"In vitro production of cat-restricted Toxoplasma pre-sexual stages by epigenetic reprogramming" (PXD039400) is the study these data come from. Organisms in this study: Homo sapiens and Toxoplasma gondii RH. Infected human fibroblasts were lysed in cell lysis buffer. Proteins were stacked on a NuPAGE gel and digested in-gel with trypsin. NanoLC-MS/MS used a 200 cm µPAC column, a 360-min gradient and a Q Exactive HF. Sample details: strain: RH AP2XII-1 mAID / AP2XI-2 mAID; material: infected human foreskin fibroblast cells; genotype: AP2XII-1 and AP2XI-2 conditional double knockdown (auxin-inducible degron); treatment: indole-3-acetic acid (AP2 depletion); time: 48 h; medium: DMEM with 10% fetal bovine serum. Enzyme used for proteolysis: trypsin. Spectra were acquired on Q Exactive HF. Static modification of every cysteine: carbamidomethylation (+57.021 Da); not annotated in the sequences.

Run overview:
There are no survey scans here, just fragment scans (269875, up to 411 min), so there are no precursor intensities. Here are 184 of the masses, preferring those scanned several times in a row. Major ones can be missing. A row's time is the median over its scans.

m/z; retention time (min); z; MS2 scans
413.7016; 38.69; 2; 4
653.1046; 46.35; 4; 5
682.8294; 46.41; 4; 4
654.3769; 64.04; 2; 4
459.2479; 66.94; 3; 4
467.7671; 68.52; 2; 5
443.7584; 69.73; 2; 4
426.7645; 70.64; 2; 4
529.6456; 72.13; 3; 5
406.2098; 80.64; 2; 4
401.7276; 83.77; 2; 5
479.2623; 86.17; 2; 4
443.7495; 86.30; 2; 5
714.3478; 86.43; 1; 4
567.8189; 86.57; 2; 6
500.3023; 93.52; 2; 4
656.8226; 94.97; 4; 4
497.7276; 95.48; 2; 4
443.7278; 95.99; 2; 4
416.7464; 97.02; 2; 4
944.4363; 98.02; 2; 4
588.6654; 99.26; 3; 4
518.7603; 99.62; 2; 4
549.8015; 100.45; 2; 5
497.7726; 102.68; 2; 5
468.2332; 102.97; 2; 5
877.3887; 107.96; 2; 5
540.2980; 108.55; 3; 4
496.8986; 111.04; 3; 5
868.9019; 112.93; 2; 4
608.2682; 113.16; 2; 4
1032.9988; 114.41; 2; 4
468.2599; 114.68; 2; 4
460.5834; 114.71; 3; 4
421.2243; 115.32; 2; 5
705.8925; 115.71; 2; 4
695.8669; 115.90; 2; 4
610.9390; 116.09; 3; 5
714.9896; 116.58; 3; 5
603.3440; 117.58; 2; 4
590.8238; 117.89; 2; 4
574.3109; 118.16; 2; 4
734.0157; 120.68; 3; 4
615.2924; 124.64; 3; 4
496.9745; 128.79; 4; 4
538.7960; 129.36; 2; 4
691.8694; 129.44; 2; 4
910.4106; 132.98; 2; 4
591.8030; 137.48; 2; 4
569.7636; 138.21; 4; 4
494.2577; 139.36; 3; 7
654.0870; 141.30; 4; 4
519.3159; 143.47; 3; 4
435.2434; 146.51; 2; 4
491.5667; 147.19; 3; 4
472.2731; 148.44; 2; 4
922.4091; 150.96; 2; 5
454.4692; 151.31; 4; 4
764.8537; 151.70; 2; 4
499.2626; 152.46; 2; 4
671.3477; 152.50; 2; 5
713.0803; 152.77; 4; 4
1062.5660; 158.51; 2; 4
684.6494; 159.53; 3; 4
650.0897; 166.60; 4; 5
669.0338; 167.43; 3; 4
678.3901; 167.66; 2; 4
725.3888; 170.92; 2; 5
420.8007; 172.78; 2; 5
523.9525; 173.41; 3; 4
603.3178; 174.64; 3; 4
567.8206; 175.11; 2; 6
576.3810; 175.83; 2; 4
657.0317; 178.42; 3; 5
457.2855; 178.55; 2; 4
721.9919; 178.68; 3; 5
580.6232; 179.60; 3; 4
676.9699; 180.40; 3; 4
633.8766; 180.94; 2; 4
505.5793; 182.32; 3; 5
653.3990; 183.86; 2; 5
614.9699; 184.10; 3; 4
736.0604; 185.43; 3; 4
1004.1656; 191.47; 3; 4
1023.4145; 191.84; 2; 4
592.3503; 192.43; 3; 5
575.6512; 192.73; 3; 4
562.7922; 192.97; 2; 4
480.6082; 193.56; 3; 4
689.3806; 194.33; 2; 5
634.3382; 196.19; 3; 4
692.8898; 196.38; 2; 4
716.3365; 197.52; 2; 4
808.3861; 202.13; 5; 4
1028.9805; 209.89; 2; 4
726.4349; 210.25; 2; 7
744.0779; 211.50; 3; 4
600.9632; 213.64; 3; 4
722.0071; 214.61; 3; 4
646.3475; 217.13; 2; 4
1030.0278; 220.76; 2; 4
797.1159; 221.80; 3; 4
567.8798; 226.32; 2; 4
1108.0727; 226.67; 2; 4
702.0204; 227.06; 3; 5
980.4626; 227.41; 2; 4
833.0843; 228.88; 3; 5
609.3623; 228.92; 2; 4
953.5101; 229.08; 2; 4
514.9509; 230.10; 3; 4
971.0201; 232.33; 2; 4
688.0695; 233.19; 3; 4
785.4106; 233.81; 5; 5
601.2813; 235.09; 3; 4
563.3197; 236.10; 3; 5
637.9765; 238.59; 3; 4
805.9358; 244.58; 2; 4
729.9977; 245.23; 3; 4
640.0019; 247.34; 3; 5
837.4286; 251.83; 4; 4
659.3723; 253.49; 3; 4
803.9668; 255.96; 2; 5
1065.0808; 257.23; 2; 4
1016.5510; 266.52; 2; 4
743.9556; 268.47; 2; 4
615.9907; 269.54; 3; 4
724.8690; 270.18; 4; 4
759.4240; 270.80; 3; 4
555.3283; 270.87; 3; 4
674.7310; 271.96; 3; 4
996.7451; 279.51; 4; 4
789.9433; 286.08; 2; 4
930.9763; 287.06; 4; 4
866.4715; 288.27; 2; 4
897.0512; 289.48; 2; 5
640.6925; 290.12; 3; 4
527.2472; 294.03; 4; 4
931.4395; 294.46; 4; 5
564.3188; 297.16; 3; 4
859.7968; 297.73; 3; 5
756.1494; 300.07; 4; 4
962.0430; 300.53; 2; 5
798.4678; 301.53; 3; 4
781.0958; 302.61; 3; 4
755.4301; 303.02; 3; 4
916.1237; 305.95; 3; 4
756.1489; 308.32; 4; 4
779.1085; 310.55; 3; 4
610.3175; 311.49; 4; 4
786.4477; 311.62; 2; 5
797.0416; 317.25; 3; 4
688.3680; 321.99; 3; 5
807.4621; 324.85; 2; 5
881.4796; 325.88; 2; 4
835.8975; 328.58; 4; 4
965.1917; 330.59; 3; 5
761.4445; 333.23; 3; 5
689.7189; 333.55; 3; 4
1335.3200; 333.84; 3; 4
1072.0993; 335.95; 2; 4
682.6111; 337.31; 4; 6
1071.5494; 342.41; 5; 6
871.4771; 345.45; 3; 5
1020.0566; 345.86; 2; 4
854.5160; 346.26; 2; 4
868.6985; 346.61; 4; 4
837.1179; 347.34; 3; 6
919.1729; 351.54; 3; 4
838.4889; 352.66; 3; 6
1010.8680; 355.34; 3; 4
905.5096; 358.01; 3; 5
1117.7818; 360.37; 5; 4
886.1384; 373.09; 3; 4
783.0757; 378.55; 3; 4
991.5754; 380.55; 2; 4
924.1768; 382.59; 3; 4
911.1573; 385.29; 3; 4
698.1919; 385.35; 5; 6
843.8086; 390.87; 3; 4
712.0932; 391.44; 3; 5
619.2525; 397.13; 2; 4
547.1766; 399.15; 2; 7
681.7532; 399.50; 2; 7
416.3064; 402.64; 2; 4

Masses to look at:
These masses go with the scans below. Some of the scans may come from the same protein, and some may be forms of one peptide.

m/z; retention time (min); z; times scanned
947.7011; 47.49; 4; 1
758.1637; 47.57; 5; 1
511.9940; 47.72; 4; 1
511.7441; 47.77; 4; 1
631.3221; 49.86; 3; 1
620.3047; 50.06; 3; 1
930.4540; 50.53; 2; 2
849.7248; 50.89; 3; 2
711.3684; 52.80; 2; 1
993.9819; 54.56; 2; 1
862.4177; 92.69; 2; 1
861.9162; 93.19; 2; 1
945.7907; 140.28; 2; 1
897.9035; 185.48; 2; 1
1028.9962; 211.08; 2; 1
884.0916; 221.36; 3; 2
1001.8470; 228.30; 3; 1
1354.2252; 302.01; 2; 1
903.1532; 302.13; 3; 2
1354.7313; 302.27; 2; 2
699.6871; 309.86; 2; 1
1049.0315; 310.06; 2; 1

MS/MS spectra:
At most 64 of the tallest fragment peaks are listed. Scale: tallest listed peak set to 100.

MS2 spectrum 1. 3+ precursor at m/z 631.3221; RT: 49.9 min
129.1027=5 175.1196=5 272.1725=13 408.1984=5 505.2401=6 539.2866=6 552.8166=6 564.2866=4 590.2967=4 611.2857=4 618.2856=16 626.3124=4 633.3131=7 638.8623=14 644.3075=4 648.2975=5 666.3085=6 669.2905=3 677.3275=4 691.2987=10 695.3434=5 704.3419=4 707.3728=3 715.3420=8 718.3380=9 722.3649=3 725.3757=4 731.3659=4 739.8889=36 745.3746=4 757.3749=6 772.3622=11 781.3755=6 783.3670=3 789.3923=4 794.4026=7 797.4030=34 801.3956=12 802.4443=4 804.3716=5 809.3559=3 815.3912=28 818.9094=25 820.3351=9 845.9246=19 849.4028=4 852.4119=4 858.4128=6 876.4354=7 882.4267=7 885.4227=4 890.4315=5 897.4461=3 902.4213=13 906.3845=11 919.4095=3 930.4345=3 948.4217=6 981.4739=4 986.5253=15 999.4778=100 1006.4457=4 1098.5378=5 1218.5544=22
Putative peptide: PASPPSEKVPSPSETEPR, 99%
From: Family A protein (TGRH88_065510, A0A7J6JX15, Toxoplasma gondii)
Explained peaks: y1 = 175.1196, y2 = 272.1725, y6 = 718.3380, y7 = 815.3912, y7^2 = 408.1984, y8 = 902.4213, y9 = 999.4778, y10 = 1098.5378, y15^2 = 818.9094, b7 = 666.3085, b8 = 794.4026, b11^2 = 539.2866, y9-H2O = 981.4739, b7-H2O = 648.2975, b9-NH3 = 876.4354

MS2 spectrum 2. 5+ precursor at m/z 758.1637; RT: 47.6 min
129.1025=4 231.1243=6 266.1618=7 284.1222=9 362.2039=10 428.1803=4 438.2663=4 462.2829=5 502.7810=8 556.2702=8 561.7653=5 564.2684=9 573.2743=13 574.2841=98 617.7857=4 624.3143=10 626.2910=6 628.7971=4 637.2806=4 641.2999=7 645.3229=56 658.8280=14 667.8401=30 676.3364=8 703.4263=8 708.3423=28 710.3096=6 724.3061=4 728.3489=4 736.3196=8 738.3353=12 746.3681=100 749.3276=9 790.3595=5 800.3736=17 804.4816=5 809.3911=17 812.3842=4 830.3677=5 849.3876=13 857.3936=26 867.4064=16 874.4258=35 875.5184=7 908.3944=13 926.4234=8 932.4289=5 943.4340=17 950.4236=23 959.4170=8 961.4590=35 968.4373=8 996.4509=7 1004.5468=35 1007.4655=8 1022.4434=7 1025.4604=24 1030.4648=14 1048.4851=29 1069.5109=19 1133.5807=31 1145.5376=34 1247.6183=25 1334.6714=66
Putative peptide: KHPVLQTAEENSPGEPQTHTSSQTGPSSQTAPDSQK, 99%
From: Family A protein (TGRH88_065510, A0A7J6JX15, Toxoplasma gondii)
Explained peaks: y3 = 362.2039, y5 = 574.2841, y6 = 645.3229, y7 = 746.3681, y8 = 874.4258, y9 = 961.4590, y10 = 1048.4851, y11 = 1145.5376, y11^2 = 573.2743, b2 = 266.1618, b4 = 462.2829, b6 = 703.4263, b7 = 804.4816, b8 = 875.5184, b8^2 = 438.2663, b9 = 1004.5468, b9^2 = 502.7810, b10 = 1133.5807, b11 = 1247.6183, b11^2 = 624.3143, b12 = 1334.6714, b12^2 = 667.8401, b15^2 = 809.3911, y1-H2O = 129.1025, y5-H2O = 556.2702, y7-H2O = 728.3489, y8-NH3 = 857.3936, y9-H2O = 943.4340, y10-H2O = 1030.4648, y11-H2O^2 = 564.2684, b12-H2O^2 = 658.8280, PGE internal = 284.1222, ENSP internal = 428.1803

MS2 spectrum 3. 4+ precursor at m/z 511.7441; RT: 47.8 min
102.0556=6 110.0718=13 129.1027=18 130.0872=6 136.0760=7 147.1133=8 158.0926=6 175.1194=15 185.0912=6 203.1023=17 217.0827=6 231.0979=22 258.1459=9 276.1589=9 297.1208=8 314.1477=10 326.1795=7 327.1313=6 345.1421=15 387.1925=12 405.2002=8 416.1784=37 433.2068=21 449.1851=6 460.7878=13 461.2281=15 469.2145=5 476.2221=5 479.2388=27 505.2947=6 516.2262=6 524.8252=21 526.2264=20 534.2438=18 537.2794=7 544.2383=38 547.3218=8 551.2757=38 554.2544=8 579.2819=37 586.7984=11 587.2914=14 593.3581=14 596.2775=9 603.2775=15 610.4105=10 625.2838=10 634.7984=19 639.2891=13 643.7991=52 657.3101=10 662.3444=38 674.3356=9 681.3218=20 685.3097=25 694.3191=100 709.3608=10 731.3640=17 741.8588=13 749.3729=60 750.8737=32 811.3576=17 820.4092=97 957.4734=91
Putative peptide: TENAQITEAEHASKEEEK, 99%
From: Family A protein (TGRH88_065510, A0A7J6JX15, Toxoplasma gondii)
Explained peaks: y1 = 147.1133, y2 = 276.1589, y3 = 405.2002, y3^2 = 203.1023, y4 = 534.2438, y5 = 662.3444, y6 = 749.3729, y7 = 820.4092, y8 = 957.4734, y8^2 = 479.2388, y10^2 = 579.2819, y11^2 = 643.7991, y12^2 = 694.3191, y13^2 = 750.8737, b2 = 231.0979, b3 = 345.1421, b4 = 416.1784, b5 = 544.2383, b6 = 657.3101, y1-H2O = 129.1027, y1-NH3 = 130.0872, y2-H2O = 258.1459, y3-H2O = 387.1925, y4-H2O = 516.2262, y6-H2O = 731.3640, y11-H2O^2 = 634.7984, y12-H2O^2 = 685.3097, y13-H2O^2 = 741.8588, b3-H2O = 327.1313, b5-H2O = 526.2264, b12-H2O^2 = 639.2891, NAQ internal = 314.1477, immonium E = 102.0556, immonium H = 110.0718

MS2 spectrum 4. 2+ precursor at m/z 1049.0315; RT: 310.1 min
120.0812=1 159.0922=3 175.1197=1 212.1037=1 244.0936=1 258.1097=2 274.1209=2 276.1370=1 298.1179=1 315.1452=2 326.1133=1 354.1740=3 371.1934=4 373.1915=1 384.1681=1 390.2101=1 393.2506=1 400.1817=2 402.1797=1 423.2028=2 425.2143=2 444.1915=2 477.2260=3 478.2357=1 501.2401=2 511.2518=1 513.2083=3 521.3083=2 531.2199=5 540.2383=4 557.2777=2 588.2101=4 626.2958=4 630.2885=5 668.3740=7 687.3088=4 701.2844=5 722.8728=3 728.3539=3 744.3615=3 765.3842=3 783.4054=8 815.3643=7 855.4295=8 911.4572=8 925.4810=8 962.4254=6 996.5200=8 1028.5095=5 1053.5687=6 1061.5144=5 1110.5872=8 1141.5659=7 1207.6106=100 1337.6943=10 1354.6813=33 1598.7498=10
Putative peptide: VSWQELFPNAAADFQFVK, 99%
From: Transmembrane protein (BN1205_056100, A0A0F7UQ97, Toxoplasma gondii)
Explained peaks: y3 = 393.2506, y4 = 521.3083, y5 = 668.3740, y6 = 783.4054, y8 = 925.4810, y9 = 996.5200, y11 = 1207.6106, y12 = 1354.6813, b3 = 373.1915, b4 = 501.2401, b5 = 630.2885, PN internal = 212.1037, QE internal = 258.1097, SW internal = 274.1209, FQ internal = 276.1370, WQ internal = 315.1452, QEL internal = 371.1934, SWQ-H2O internal = 384.1681, SWQ internal = 402.1797, FQF internal = 423.2028, PNAAA internal = 425.2143, WQE internal = 444.1915, SWQE internal = 531.2199, PNAAAD internal = 540.2383, immonium F = 120.0812, immonium W = 159.0922

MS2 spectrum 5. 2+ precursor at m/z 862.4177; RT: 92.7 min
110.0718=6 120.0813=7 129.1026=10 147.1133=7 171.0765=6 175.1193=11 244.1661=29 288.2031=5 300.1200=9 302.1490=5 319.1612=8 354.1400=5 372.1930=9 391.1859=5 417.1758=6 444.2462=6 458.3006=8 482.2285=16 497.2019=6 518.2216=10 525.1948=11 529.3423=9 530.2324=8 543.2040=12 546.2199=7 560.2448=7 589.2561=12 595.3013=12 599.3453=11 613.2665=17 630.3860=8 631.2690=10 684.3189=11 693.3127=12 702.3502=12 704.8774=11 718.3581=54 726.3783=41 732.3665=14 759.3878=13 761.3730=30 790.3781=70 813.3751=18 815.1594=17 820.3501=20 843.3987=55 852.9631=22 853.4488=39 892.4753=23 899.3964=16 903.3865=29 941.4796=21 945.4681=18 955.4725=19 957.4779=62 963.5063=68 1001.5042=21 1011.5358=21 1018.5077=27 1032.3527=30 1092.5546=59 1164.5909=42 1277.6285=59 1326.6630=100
Putative peptide: TSEQNAEADFTATIPK selected as M+1, 99%
From: Family A protein (TGRH88_065510, A0A7J6JX15, Toxoplasma gondii)
Explained peaks: y1 = 147.1133, y2 = 244.1661, y4 = 458.3006, y5 = 529.3423, y6 = 630.3860, y8 = 892.4753, y9 = 963.5063, y10 = 1092.5546, y12 = 1277.6285, b6 = 631.2690, y1-H2O = 129.1026, b2-H2O = 171.0765, b3-H2O = 300.1200, b5-NH3 = 543.2040, b6-H2O = 613.2665, immonium F = 120.0813

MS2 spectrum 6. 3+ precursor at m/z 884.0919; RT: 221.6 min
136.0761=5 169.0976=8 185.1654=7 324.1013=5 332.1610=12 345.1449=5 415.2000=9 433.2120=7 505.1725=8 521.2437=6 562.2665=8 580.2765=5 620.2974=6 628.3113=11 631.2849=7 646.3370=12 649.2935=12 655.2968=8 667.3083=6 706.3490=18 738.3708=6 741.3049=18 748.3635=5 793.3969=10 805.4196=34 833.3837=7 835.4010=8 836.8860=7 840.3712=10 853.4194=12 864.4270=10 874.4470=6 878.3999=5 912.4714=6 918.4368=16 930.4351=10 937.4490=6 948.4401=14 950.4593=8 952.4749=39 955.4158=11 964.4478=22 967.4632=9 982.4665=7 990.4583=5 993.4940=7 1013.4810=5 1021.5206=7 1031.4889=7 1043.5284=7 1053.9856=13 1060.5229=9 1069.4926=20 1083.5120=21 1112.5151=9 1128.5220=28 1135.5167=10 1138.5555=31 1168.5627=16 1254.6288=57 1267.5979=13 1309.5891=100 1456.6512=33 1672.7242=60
Putative peptide: unknown

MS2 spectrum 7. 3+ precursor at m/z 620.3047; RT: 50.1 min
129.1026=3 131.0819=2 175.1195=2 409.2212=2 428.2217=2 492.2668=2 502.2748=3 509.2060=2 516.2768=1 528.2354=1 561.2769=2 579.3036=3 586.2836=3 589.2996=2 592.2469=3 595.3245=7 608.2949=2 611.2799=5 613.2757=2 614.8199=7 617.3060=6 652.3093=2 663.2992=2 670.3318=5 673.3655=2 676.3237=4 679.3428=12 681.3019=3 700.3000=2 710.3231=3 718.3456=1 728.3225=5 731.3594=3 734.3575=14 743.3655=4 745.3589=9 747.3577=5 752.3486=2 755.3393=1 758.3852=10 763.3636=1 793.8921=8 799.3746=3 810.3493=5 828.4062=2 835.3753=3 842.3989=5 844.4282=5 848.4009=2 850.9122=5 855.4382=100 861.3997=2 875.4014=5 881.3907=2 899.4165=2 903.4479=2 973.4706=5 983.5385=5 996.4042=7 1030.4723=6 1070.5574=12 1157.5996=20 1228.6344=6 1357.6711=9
Putative peptide: SANTQEASSKPYSVAYR, 99%
From: Family A protein (TGRH88_065510, A0A7J6JX15, Toxoplasma gondii)
Explained peaks: y1 = 175.1195, y3 = 409.2212, y5 = 595.3245, y6 = 758.3852, y7 = 855.4382, y7^2 = 428.2217, y8 = 983.5385, y8^2 = 492.2668, y9 = 1070.5574, y10 = 1157.5996, y10^2 = 579.3036, y11 = 1228.6344, y11^2 = 614.8199, y12 = 1357.6711, y12^2 = 679.3428, y13^2 = 743.3655, y14^2 = 793.8921, y15^2 = 850.9122, y12-H2O^2 = 670.3318, y13-H2O^2 = 734.3575, y15-NH3^2 = 842.3989, b15-H2O^2 = 752.3486, a2 = 131.0819

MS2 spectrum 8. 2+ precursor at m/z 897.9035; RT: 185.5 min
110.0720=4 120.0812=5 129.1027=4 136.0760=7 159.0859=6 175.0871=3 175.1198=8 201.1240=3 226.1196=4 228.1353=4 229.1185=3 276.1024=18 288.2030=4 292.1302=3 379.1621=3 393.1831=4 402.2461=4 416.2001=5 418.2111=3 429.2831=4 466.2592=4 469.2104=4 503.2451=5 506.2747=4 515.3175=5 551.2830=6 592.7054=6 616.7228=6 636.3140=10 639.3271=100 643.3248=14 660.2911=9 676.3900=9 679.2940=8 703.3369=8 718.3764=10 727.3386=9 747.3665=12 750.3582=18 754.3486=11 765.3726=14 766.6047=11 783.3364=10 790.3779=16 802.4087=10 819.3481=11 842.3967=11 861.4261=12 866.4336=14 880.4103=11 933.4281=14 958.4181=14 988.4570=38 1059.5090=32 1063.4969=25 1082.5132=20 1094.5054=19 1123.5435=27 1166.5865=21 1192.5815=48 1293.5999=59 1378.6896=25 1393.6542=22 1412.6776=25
Putative peptide: GEGADASFASFDPYFGR selected as M+1, 60%
From: Transmembrane protein (TGVEG_265240, V5BE34, Toxoplasma gondii), if the peptide is right
Explained peaks: y1 = 175.1198, y5 = 639.3271, y6 = 754.3486, y8 = 988.4570, y9 = 1059.5090, y11 = 1293.5999, immonium F = 120.0812, immonium Y = 136.0760

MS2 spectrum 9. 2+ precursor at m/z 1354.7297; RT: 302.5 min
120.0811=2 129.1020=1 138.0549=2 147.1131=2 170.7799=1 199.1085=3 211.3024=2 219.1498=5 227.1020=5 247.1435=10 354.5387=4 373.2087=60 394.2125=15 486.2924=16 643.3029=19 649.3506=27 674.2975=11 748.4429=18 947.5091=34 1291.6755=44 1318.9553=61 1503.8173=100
Putative peptide: VFFLGPSNTLQVIDQTGAAVYLPEK selected as M+1, 85%
From: Family A protein (TGRH88_065510, A0A7J6JX15, Toxoplasma gondii)
Explained peaks: y1 = 147.1131, y3 = 373.2087, y4 = 486.2924, y5 = 649.3506, y9 = 947.5091, y14 = 1503.8173, b2 = 247.1435, b3 = 394.2125, y1-H2O = 129.1020, a2 = 219.1498, PE-CO internal = 199.1085, PE internal = 227.1020, immonium F = 120.0811

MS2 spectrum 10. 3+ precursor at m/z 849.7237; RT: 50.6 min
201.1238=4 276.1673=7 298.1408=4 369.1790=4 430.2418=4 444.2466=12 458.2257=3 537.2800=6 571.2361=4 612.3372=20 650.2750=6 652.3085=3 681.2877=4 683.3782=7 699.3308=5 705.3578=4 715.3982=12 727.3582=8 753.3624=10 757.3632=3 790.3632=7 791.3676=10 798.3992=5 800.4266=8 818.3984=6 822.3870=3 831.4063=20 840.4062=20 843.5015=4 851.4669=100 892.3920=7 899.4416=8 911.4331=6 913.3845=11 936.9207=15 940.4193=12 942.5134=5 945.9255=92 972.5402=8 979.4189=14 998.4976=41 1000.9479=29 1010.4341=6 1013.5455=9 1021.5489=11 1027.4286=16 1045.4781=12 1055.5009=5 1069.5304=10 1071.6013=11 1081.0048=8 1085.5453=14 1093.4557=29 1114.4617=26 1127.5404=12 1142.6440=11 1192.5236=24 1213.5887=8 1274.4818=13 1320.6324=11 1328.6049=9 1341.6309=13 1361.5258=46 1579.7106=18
Putative peptide: DLSAAAQPDVSGDKVNSNQGSDDTR, 99%
From: Family A protein (TGRH88_065510, A0A7J6JX15, Toxoplasma gondii)
Explained peaks: y2 = 276.1673, y6 = 650.2750, y8 = 892.3920, y9 = 979.4189, y10 = 1093.4557, y11 = 1192.5236, y12 = 1320.6324, y15 = 1579.7106, y15^2 = 790.3632, y18^2 = 945.9255, y20^2 = 1045.4781, y21^2 = 1081.0048, b5 = 458.2257, b11 = 1055.5009, y12-NH3^2 = 652.3085, y18-H2O^2 = 936.9207, y19-H2O^2 = 1000.9479, b3-H2O = 298.1408, b4-H2O = 369.1790, a2 = 201.1238, PDVSGD internal = 571.2361

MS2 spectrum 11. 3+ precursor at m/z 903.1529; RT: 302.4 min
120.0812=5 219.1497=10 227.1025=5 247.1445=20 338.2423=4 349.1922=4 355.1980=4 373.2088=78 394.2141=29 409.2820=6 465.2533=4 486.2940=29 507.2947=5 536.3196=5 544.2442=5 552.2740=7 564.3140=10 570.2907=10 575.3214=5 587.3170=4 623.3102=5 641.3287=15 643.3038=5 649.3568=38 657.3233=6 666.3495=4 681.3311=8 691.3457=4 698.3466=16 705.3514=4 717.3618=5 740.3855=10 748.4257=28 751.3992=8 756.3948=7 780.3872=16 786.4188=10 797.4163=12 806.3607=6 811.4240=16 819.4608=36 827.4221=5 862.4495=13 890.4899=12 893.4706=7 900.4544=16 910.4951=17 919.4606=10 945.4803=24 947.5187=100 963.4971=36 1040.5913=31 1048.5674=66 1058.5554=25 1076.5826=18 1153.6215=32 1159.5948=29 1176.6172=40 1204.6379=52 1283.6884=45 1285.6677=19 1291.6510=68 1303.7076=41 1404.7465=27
Putative peptide: VFFLGPSNTLQVIDQTGAAVYLPEK, 99%
From: Family A protein (TGRH88_065510, A0A7J6JX15, Toxoplasma gondii)
Explained peaks: y3 = 373.2088, y4 = 486.2940, y5 = 649.3568, y6 = 748.4257, y7 = 819.4608, y8 = 890.4899, y9 = 947.5187, y10 = 1048.5674, y11 = 1176.6172, y12 = 1291.6510, y13 = 1404.7465, b2 = 247.1445, b3 = 394.2141, b4 = 507.2947, b5 = 564.3140, b8 = 862.4495, b9 = 963.4971, b10 = 1076.5826, b11 = 1204.6379, b12 = 1303.7076, y3-H2O = 355.1980, y9-H2O^2 = 465.2533, y11-NH3 = 1159.5948, b9-H2O = 945.4803, b10-H2O = 1058.5554, a2 = 219.1497, PE internal = 227.1025, PSNTLQ internal = 641.3287, immonium F = 120.0812

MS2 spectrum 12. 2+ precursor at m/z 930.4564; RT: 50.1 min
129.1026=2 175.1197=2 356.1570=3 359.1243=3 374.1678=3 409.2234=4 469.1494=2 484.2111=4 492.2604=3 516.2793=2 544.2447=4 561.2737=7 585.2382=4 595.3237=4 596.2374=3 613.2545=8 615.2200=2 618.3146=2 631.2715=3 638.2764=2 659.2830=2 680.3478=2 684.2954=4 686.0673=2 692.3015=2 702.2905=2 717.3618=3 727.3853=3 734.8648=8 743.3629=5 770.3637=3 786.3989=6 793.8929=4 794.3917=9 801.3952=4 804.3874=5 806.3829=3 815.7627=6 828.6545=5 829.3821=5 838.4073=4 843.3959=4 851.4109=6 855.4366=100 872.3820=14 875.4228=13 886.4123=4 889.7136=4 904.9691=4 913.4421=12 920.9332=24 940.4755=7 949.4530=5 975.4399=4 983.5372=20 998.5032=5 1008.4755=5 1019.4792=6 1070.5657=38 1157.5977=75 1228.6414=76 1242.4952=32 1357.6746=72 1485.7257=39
Putative peptide: SANTQEASSKPYSVAYR selected as M+1, 99%
From: Family A protein (TGRH88_065510, A0A7J6JX15, Toxoplasma gondii)
Explained peaks: y1 = 175.1197, y3 = 409.2234, y5 = 595.3237, y7 = 855.4366, y8 = 983.5372, y8^2 = 492.2604, y9 = 1070.5657, y10 = 1157.5977, y11 = 1228.6414, y12 = 1357.6746, y13 = 1485.7257, y13^2 = 743.3629, y14^2 = 793.8929, b4 = 374.1678, b6 = 631.2715, y7-NH3 = 838.4073, y13-NH3^2 = 734.8648, b4-H2O = 356.1570, b5-H2O = 484.2111, b6-H2O = 613.2545, b7-H2O = 684.2954, p-H2O^2 = 920.9332, y14^2 isotope = 794.3917

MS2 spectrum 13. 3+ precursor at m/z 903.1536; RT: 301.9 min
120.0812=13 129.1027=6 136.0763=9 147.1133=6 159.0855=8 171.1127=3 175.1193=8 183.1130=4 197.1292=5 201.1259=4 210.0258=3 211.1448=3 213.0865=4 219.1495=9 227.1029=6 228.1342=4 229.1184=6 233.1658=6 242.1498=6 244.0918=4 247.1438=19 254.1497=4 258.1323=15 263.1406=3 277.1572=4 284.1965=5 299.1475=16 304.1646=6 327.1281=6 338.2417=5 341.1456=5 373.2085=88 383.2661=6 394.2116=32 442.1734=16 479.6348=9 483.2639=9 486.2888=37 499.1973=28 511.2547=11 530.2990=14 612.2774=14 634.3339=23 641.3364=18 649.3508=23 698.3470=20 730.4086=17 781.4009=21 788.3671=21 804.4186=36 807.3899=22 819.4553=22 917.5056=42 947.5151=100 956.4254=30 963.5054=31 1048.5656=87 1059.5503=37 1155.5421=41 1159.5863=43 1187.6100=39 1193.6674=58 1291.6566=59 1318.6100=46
The same precursor as scan 11. The peaks in common include that scan's b9, y3, y4, y5, y7, y9, y10 and y12.
Putative peptide: VFFLGPSNTLQVIDQTGAAVYLPEK, 90%
From: Family A protein (TGRH88_065510, A0A7J6JX15, Toxoplasma gondii)
Explained peaks: y1 = 147.1133, y3 = 373.2085, y4 = 486.2888, y5 = 649.3508, y7 = 819.4553, y9 = 947.5151, y10 = 1048.5656, y12 = 1291.6566, b2 = 247.1438, b3 = 394.2116, b9 = 963.5054, y1-H2O = 129.1027, y6-H2O = 730.4086, y11-NH3 = 1159.5863, b10-NH3 = 1059.5503, b11-NH3 = 1187.6100, a2 = 219.1495, LG internal = 171.1127, LP internal = 211.1448, PE internal = 227.1029, QV internal = 228.1342, ID internal = 229.1184, LQ internal = 242.1498, DQ internal = 244.0918, VY internal = 263.1406, immonium F = 120.0812, immonium Y = 136.0763

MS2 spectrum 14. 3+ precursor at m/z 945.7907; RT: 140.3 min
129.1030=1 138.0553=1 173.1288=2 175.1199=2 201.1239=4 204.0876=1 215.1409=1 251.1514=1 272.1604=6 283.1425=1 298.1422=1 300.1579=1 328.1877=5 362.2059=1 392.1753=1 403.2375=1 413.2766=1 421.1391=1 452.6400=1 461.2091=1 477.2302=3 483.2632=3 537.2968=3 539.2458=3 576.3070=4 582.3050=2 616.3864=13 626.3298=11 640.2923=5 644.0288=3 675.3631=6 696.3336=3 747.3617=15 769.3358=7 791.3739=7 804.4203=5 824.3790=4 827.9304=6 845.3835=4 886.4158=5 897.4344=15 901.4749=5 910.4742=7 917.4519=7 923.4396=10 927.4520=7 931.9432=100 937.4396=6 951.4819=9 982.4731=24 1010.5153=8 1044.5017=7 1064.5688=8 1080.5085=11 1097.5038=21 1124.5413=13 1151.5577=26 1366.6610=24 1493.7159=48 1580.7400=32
Putative peptide: SLALGQSSQTPGQSPQEEIKETFGCR, 99%
From: Transmembrane protein (BN1205_044400, A0A0F7UU42, Toxoplasma gondii)
Explained peaks: y1 = 175.1199, y3 = 392.1753, y4 = 539.2458, y5 = 640.2923, y6 = 769.3358, y7 = 897.4344, y8 = 1010.5153, y12 = 1493.7159, y12^2 = 747.3617, y13 = 1580.7400, y16^2 = 931.9432, y17^2 = 982.4731, b2 = 201.1239, b3 = 272.1604, y16-NH3^2 = 923.4396, y20-H2O^2 = 1124.5413, a2 = 173.1288, PGQ internal = 283.1425

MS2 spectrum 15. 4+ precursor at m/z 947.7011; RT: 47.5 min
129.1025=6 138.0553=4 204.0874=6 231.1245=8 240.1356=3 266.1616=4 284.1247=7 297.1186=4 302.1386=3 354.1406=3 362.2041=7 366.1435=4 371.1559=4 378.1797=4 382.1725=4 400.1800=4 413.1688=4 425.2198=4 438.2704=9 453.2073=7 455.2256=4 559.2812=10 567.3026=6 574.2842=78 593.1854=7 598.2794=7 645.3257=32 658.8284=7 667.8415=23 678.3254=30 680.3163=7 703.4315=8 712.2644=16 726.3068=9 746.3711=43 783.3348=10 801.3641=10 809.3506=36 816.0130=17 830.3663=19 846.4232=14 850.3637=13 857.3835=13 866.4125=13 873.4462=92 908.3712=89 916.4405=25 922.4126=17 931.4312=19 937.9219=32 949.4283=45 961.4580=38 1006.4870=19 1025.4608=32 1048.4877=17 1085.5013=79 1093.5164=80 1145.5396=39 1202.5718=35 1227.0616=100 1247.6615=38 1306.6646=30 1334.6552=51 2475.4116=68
Putative peptide: KHPVLQTAEENSPGEPQTHTSSQTGPSSQTAPDSQK selected as M+1, 90%
From: Family A protein (TGRH88_065510, A0A7J6JX15, Toxoplasma gondii)
Explained peaks: y3 = 362.2041, y5 = 574.2842, y6 = 645.3257, y7 = 746.3711, y9 = 961.4580, y10 = 1048.4877, y11 = 1145.5396, y12 = 1202.5718, y18^2 = 922.4126, y21^2 = 1085.5013, y24^2 = 1227.0616, b2 = 266.1616, b6 = 703.4315, b10^2 = 567.3026, b11 = 1247.6615, b12 = 1334.6552, b12^2 = 667.8415, y1-H2O = 129.1025, y8-NH3 = 857.3835, b12-H2O^2 = 658.8284, PGE internal = 284.1247, SPGE internal = 371.1559, PVLQ internal = 438.2704

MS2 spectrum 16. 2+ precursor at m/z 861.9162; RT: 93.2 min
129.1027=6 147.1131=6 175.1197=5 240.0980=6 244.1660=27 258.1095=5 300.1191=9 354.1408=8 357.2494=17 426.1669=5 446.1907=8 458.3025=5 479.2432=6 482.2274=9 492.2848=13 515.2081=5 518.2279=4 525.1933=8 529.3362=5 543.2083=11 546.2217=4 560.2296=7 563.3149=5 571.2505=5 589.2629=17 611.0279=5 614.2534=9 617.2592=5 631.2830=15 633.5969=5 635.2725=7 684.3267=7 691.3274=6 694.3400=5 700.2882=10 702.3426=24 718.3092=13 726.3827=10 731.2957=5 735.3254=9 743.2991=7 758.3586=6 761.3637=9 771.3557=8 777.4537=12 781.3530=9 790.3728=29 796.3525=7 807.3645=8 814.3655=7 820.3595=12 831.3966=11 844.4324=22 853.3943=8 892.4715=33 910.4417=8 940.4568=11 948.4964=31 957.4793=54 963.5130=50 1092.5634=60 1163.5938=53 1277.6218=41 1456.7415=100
Putative peptide: TSEQNAEADFTATIPK, 99%
From: Family A protein (TGRH88_065510, A0A7J6JX15, Toxoplasma gondii)
Explained peaks: y1 = 147.1131, y2 = 244.1660, y3 = 357.2494, y4 = 458.3025, y5 = 529.3362, y7 = 777.4537, y8 = 892.4715, y9 = 963.5130, y10 = 1092.5634, y11 = 1163.5938, y12 = 1277.6218, b4 = 446.1907, b5 = 560.2296, y1-H2O = 129.1027, y13-H2O^2 = 694.3400, b3-H2O = 300.1191, b5-NH3 = 543.2083, b6-NH3 = 614.2534, b7-NH3 = 743.2991, p-NH3^2 = 853.3943

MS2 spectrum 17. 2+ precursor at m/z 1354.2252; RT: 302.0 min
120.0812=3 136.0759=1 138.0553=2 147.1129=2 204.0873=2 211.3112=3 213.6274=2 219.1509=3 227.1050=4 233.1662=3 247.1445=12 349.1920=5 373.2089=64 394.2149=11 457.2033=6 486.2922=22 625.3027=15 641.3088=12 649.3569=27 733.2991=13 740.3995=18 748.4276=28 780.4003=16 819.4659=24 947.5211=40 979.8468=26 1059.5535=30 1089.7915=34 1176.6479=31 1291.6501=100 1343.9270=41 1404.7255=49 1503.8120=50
Same neutral mass as scan 11, at another charge and at about the same time. Shared peaks include that scan's y3, y4, y5, y6, y7, y9, y12 and y13.
Putative peptide: VFFLGPSNTLQVIDQTGAAVYLPEK, 99%
From: Family A protein (TGRH88_065510, A0A7J6JX15, Toxoplasma gondii)
Explained peaks: y1 = 147.1129, y3 = 373.2089, y4 = 486.2922, y5 = 649.3569, y6 = 748.4276, y7 = 819.4659, y9 = 947.5211, y12 = 1291.6501, y13 = 1404.7255, y14 = 1503.8120, b2 = 247.1445, b3 = 394.2149, b10-NH3 = 1059.5535, a2 = 219.1509, PE internal = 227.1050, immonium F = 120.0812, immonium Y = 136.0759

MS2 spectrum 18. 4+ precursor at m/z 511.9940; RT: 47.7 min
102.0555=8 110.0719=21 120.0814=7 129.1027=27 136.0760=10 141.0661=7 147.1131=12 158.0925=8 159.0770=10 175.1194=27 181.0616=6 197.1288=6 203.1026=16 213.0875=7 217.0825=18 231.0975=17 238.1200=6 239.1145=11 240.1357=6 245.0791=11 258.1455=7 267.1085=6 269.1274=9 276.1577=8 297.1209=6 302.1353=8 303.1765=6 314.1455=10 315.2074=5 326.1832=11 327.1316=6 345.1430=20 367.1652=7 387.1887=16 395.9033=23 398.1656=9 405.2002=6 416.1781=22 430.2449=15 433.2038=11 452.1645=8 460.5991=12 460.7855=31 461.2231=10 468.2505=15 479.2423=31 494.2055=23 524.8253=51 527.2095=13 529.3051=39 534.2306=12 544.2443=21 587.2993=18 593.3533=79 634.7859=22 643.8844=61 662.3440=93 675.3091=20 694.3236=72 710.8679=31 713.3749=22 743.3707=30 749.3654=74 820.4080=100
Putative peptide: TENAQITEAEHASKEEEK selected as M+1, 99%
From: Family A protein (TGRH88_065510, A0A7J6JX15, Toxoplasma gondii)
Explained peaks: y1 = 147.1131, y2 = 276.1577, y3 = 405.2002, y3^2 = 203.1026, y4 = 534.2306, y5 = 662.3440, y6 = 749.3654, y7 = 820.4080, y8^2 = 479.2423, y12^2 = 694.3236, b2 = 231.0975, b3 = 345.1430, b4 = 416.1781, b5 = 544.2443, y1-H2O = 129.1027, y2-H2O = 258.1455, y3-H2O = 387.1887, y11-H2O^2 = 634.7859, b2-H2O = 213.0875, b3-H2O = 327.1316, b4-H2O = 398.1656, b5-NH3 = 527.2095, AS-H2O internal = 141.0661, AS internal = 159.0770, EH-CO internal = 239.1145, EH internal = 267.1085, TEA internal = 302.1353, NAQ internal = 314.1455, immonium E = 102.0555, immonium H = 110.0719

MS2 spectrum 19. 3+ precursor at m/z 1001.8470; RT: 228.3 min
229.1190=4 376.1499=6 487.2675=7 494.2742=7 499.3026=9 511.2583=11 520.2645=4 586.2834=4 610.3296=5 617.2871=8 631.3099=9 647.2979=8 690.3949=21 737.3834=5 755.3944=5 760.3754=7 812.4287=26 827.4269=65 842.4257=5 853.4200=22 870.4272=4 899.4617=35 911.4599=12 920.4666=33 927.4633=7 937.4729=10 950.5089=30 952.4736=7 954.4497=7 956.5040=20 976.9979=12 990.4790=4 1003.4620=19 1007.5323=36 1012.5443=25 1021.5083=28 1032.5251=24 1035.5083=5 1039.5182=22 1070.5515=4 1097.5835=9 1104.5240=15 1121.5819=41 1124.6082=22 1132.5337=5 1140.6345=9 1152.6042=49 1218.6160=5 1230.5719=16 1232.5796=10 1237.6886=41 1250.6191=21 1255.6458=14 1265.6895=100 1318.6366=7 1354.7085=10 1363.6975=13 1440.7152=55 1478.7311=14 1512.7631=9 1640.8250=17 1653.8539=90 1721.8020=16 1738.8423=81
Putative peptide: RPVAGEQDVSLLPYDLENGPYPVGVYR, 99%
From: Transmembrane protein (BN1205_056100, A0A0F7UQ97, Toxoplasma gondii)
Explained peaks: y4 = 494.2742, y6 = 690.3949, y8 = 950.5089, y9 = 1007.5323, y10 = 1121.5819, y11 = 1250.6191, y12 = 1363.6975, y13 = 1478.7311, y15 = 1738.8423, b6 = 610.3296, b8 = 853.4200, b9 = 952.4736, b10 = 1039.5182, b10^2 = 520.2645, b11 = 1152.6042, b12 = 1265.6895, b15 = 1640.8250, b23^2 = 1255.6458, y15-NH3 = 1721.8020, b10-H2O = 1021.5083, b10-H2O^2 = 511.2583, b18-NH3^2 = 990.4790, a11 = 1124.6082, a12 = 1237.6886, DL internal = 229.1190, PYD internal = 376.1499
Further peaks fit a co-eluting peptide: SVSAFAPICNPVLCPWGK [z=2] - y4 = 487.2675, y5 = 647.2979, y8 = 956.5040, y9 = 1070.5515, y10 = 1230.5719, y12 = 1440.7152

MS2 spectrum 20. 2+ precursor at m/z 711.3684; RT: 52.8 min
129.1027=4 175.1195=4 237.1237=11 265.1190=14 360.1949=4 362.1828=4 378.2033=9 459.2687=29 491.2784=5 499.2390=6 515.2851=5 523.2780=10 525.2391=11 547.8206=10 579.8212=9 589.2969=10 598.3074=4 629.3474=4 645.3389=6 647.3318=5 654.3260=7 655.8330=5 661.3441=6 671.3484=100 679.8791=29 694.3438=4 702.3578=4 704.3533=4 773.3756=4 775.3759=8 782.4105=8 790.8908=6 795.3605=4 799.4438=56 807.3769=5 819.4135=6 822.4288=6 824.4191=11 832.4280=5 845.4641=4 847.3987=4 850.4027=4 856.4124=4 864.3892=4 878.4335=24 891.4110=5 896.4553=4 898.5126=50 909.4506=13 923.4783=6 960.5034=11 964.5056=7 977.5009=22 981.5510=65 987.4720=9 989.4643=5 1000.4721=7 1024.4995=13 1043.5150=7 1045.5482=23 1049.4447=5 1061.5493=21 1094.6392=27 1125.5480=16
Putative peptide: TETIVSSSVSAGGAR, 65%
From: Transmembrane protein (BN1205_044400, A0A0F7UU42, Toxoplasma gondii), if the peptide is right
Explained peaks: y1 = 175.1195, y4 = 360.1949, y10 = 878.4335, y11 = 977.5009, y9-H2O = 773.3756, p-H2O^2 = 702.3578

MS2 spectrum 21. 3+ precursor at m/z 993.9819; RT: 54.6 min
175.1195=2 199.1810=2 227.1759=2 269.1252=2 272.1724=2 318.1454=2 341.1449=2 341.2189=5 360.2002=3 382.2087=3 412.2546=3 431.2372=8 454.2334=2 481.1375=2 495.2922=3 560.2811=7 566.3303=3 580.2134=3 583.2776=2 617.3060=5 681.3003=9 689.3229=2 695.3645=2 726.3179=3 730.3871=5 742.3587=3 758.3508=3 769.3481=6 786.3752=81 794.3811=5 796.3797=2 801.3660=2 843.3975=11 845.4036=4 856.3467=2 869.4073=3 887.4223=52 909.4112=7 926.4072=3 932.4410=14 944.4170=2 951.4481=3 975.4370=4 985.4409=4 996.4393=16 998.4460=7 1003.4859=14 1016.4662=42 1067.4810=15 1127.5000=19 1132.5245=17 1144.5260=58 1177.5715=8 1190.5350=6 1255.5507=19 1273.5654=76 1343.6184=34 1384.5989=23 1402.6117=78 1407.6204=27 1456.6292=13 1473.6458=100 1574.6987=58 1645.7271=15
Putative peptide: no reliable match
Part of the spectrum fits: LLNATAEEQETPEEAANR [z=2] - y1 = 175.1195, b2 = 227.1759, b3 = 341.2189, y3 = 360.2002, b4 = 412.2546, y4 = 431.2372, y5 = 560.2811, y6 = 689.3229, y7 = 786.3752, y8 = 887.4223, y9 = 1016.4662, y10 = 1144.5260, y11 = 1273.5654, y12 = 1402.6117, y13 = 1473.6458, y14 = 1574.6987, y15 = 1645.7271

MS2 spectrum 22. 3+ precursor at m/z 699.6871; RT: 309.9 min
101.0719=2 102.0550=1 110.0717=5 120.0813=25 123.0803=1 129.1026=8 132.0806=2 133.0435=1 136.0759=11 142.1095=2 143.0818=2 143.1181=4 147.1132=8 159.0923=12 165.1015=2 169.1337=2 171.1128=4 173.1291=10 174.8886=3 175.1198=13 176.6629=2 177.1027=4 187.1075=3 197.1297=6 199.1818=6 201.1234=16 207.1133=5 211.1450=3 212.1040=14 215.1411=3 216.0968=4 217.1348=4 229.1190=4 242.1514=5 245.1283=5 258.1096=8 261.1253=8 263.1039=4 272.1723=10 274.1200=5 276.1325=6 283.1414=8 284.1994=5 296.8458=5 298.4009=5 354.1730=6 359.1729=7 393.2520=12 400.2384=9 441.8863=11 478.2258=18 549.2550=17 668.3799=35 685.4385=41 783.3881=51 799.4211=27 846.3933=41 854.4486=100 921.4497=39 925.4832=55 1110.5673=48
Same neutral mass as scan 4, at another charge and at about the same time. The peaks in common include scan 4's y3, y5 and y8.
Putative peptide: VSWQELFPNAAADFQFVK, 90%
From: Transmembrane protein (BN1205_056100, A0A0F7UQ97, Toxoplasma gondii)
Explained peaks: y1 = 147.1132, y3 = 393.2520, y3^2 = 197.1297, y5 = 668.3799, y7 = 854.4486, y8 = 925.4832, y10 = 1110.5673, b2 = 187.1075, y1-H2O = 129.1026, AA internal = 143.0818, PN internal = 212.1040, FP-CO internal = 217.1348, FP internal = 245.1283, QE internal = 258.1096, DF internal = 263.1039, SW internal = 274.1200, PNA internal = 283.1414, FPN internal = 359.1729, immonium Q = 101.0719, immonium E = 102.0550, immonium F = 120.0813, immonium W = 159.0923

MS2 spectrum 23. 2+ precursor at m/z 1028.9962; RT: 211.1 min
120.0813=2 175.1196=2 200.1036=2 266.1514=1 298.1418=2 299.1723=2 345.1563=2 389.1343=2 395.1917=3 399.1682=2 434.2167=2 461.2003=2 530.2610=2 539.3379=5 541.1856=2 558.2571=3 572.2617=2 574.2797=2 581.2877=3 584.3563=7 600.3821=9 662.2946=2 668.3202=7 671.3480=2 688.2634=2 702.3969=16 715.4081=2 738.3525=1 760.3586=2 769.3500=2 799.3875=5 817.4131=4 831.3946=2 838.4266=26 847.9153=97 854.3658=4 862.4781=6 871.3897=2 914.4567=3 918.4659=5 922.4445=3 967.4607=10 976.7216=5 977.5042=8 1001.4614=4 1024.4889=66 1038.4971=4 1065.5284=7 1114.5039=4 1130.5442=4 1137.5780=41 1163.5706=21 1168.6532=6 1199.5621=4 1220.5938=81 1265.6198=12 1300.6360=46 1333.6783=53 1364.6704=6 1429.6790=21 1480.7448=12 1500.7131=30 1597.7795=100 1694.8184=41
Putative peptide: FTNPPAEYLGEGLSFCVR, 99%
From: Family A protein (TGRH88_065510, A0A7J6JX15, Toxoplasma gondii)
Explained peaks: y1 = 175.1196, y3 = 434.2167, y4 = 581.2877, y5 = 668.3202, y7 = 838.4266, y8 = 967.4607, y9 = 1024.4889, y10 = 1137.5780, y11 = 1300.6360, y12 = 1429.6790, y13 = 1500.7131, y14 = 1597.7795, y14^2 = 799.3875, y15 = 1694.8184, y15^2 = 847.9153, b3-H2O = 345.1563, PPA internal = 266.1514, PAE internal = 298.1418, PPAE internal = 395.1917, PAEY internal = 461.2003, PPAEY internal = 558.2571, immonium F = 120.0813

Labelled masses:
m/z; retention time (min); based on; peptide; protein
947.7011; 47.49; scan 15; KHPVLQTAEENSPGEPQTHTSSQTGPSSQTAPDSQK selected as M+1; Family A protein (A0A7J6JX15)
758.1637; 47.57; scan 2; KHPVLQTAEENSPGEPQTHTSSQTGPSSQTAPDSQK; Family A protein (A0A7J6JX15)
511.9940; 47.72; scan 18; TENAQITEAEHASKEEEK selected as M+1; Family A protein (A0A7J6JX15)
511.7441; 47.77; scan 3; TENAQITEAEHASKEEEK; Family A protein (A0A7J6JX15)
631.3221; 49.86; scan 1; PASPPSEKVPSPSETEPR; Family A protein (A0A7J6JX15)
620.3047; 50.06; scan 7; SANTQEASSKPYSVAYR; Family A protein (A0A7J6JX15)
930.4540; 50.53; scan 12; SANTQEASSKPYSVAYR selected as M+1; Family A protein (A0A7J6JX15)
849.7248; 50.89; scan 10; DLSAAAQPDVSGDKVNSNQGSDDTR; Family A protein (A0A7J6JX15)
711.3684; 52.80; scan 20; TETIVSSSVSAGGAR (uncertain); Transmembrane protein (A0A0F7UU42), if the peptide is right
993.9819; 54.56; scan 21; unknown; -
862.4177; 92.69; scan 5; TSEQNAEADFTATIPK selected as M+1; Family A protein (A0A7J6JX15)
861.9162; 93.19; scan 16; TSEQNAEADFTATIPK; Family A protein (A0A7J6JX15)
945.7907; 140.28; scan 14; SLALGQSSQTPGQSPQEEIKETFGCR; Transmembrane protein (A0A0F7UU42)
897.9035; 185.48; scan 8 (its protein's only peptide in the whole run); GEGADASFASFDPYFGR selected as M+1 (uncertain); Transmembrane protein (V5BE34), if the peptide is right (rests on one peptide)
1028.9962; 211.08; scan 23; FTNPPAEYLGEGLSFCVR; Family A protein (A0A7J6JX15)
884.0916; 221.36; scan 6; unknown; -
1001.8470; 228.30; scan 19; RPVAGEQDVSLLPYDLENGPYPVGVYR; Transmembrane protein (A0A0F7UQ97)
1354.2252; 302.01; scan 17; VFFLGPSNTLQVIDQTGAAVYLPEK; Family A protein (A0A7J6JX15)
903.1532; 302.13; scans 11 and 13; VFFLGPSNTLQVIDQTGAAVYLPEK; Family A protein (A0A7J6JX15)
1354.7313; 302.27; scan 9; VFFLGPSNTLQVIDQTGAAVYLPEK selected as M+1; Family A protein (A0A7J6JX15)
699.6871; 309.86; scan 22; VSWQELFPNAAADFQFVK; Transmembrane protein (A0A0F7UQ97)
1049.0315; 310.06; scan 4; VSWQELFPNAAADFQFVK; Transmembrane protein (A0A0F7UQ97)

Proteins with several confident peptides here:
- Scans 1, 2, 3, 5, 7, 9, 10, 11, 12, 13, 15, 16, 17, 18 and 23: 8 peptides of Family A protein (TGRH88_065510, A0A7J6JX15, Toxoplasma gondii). These scans cover residues 26-41, 51-92, 141-158, 272-307, 342-359, 424-448 and 589-606 of its 668 residues.
- Scans 4, 19 and 22: 2 peptides of Transmembrane protein (BN1205_056100, A0A0F7UQ97, Toxoplasma gondii). These scans cover residues 87-113 and 121-138 of its 217 residues.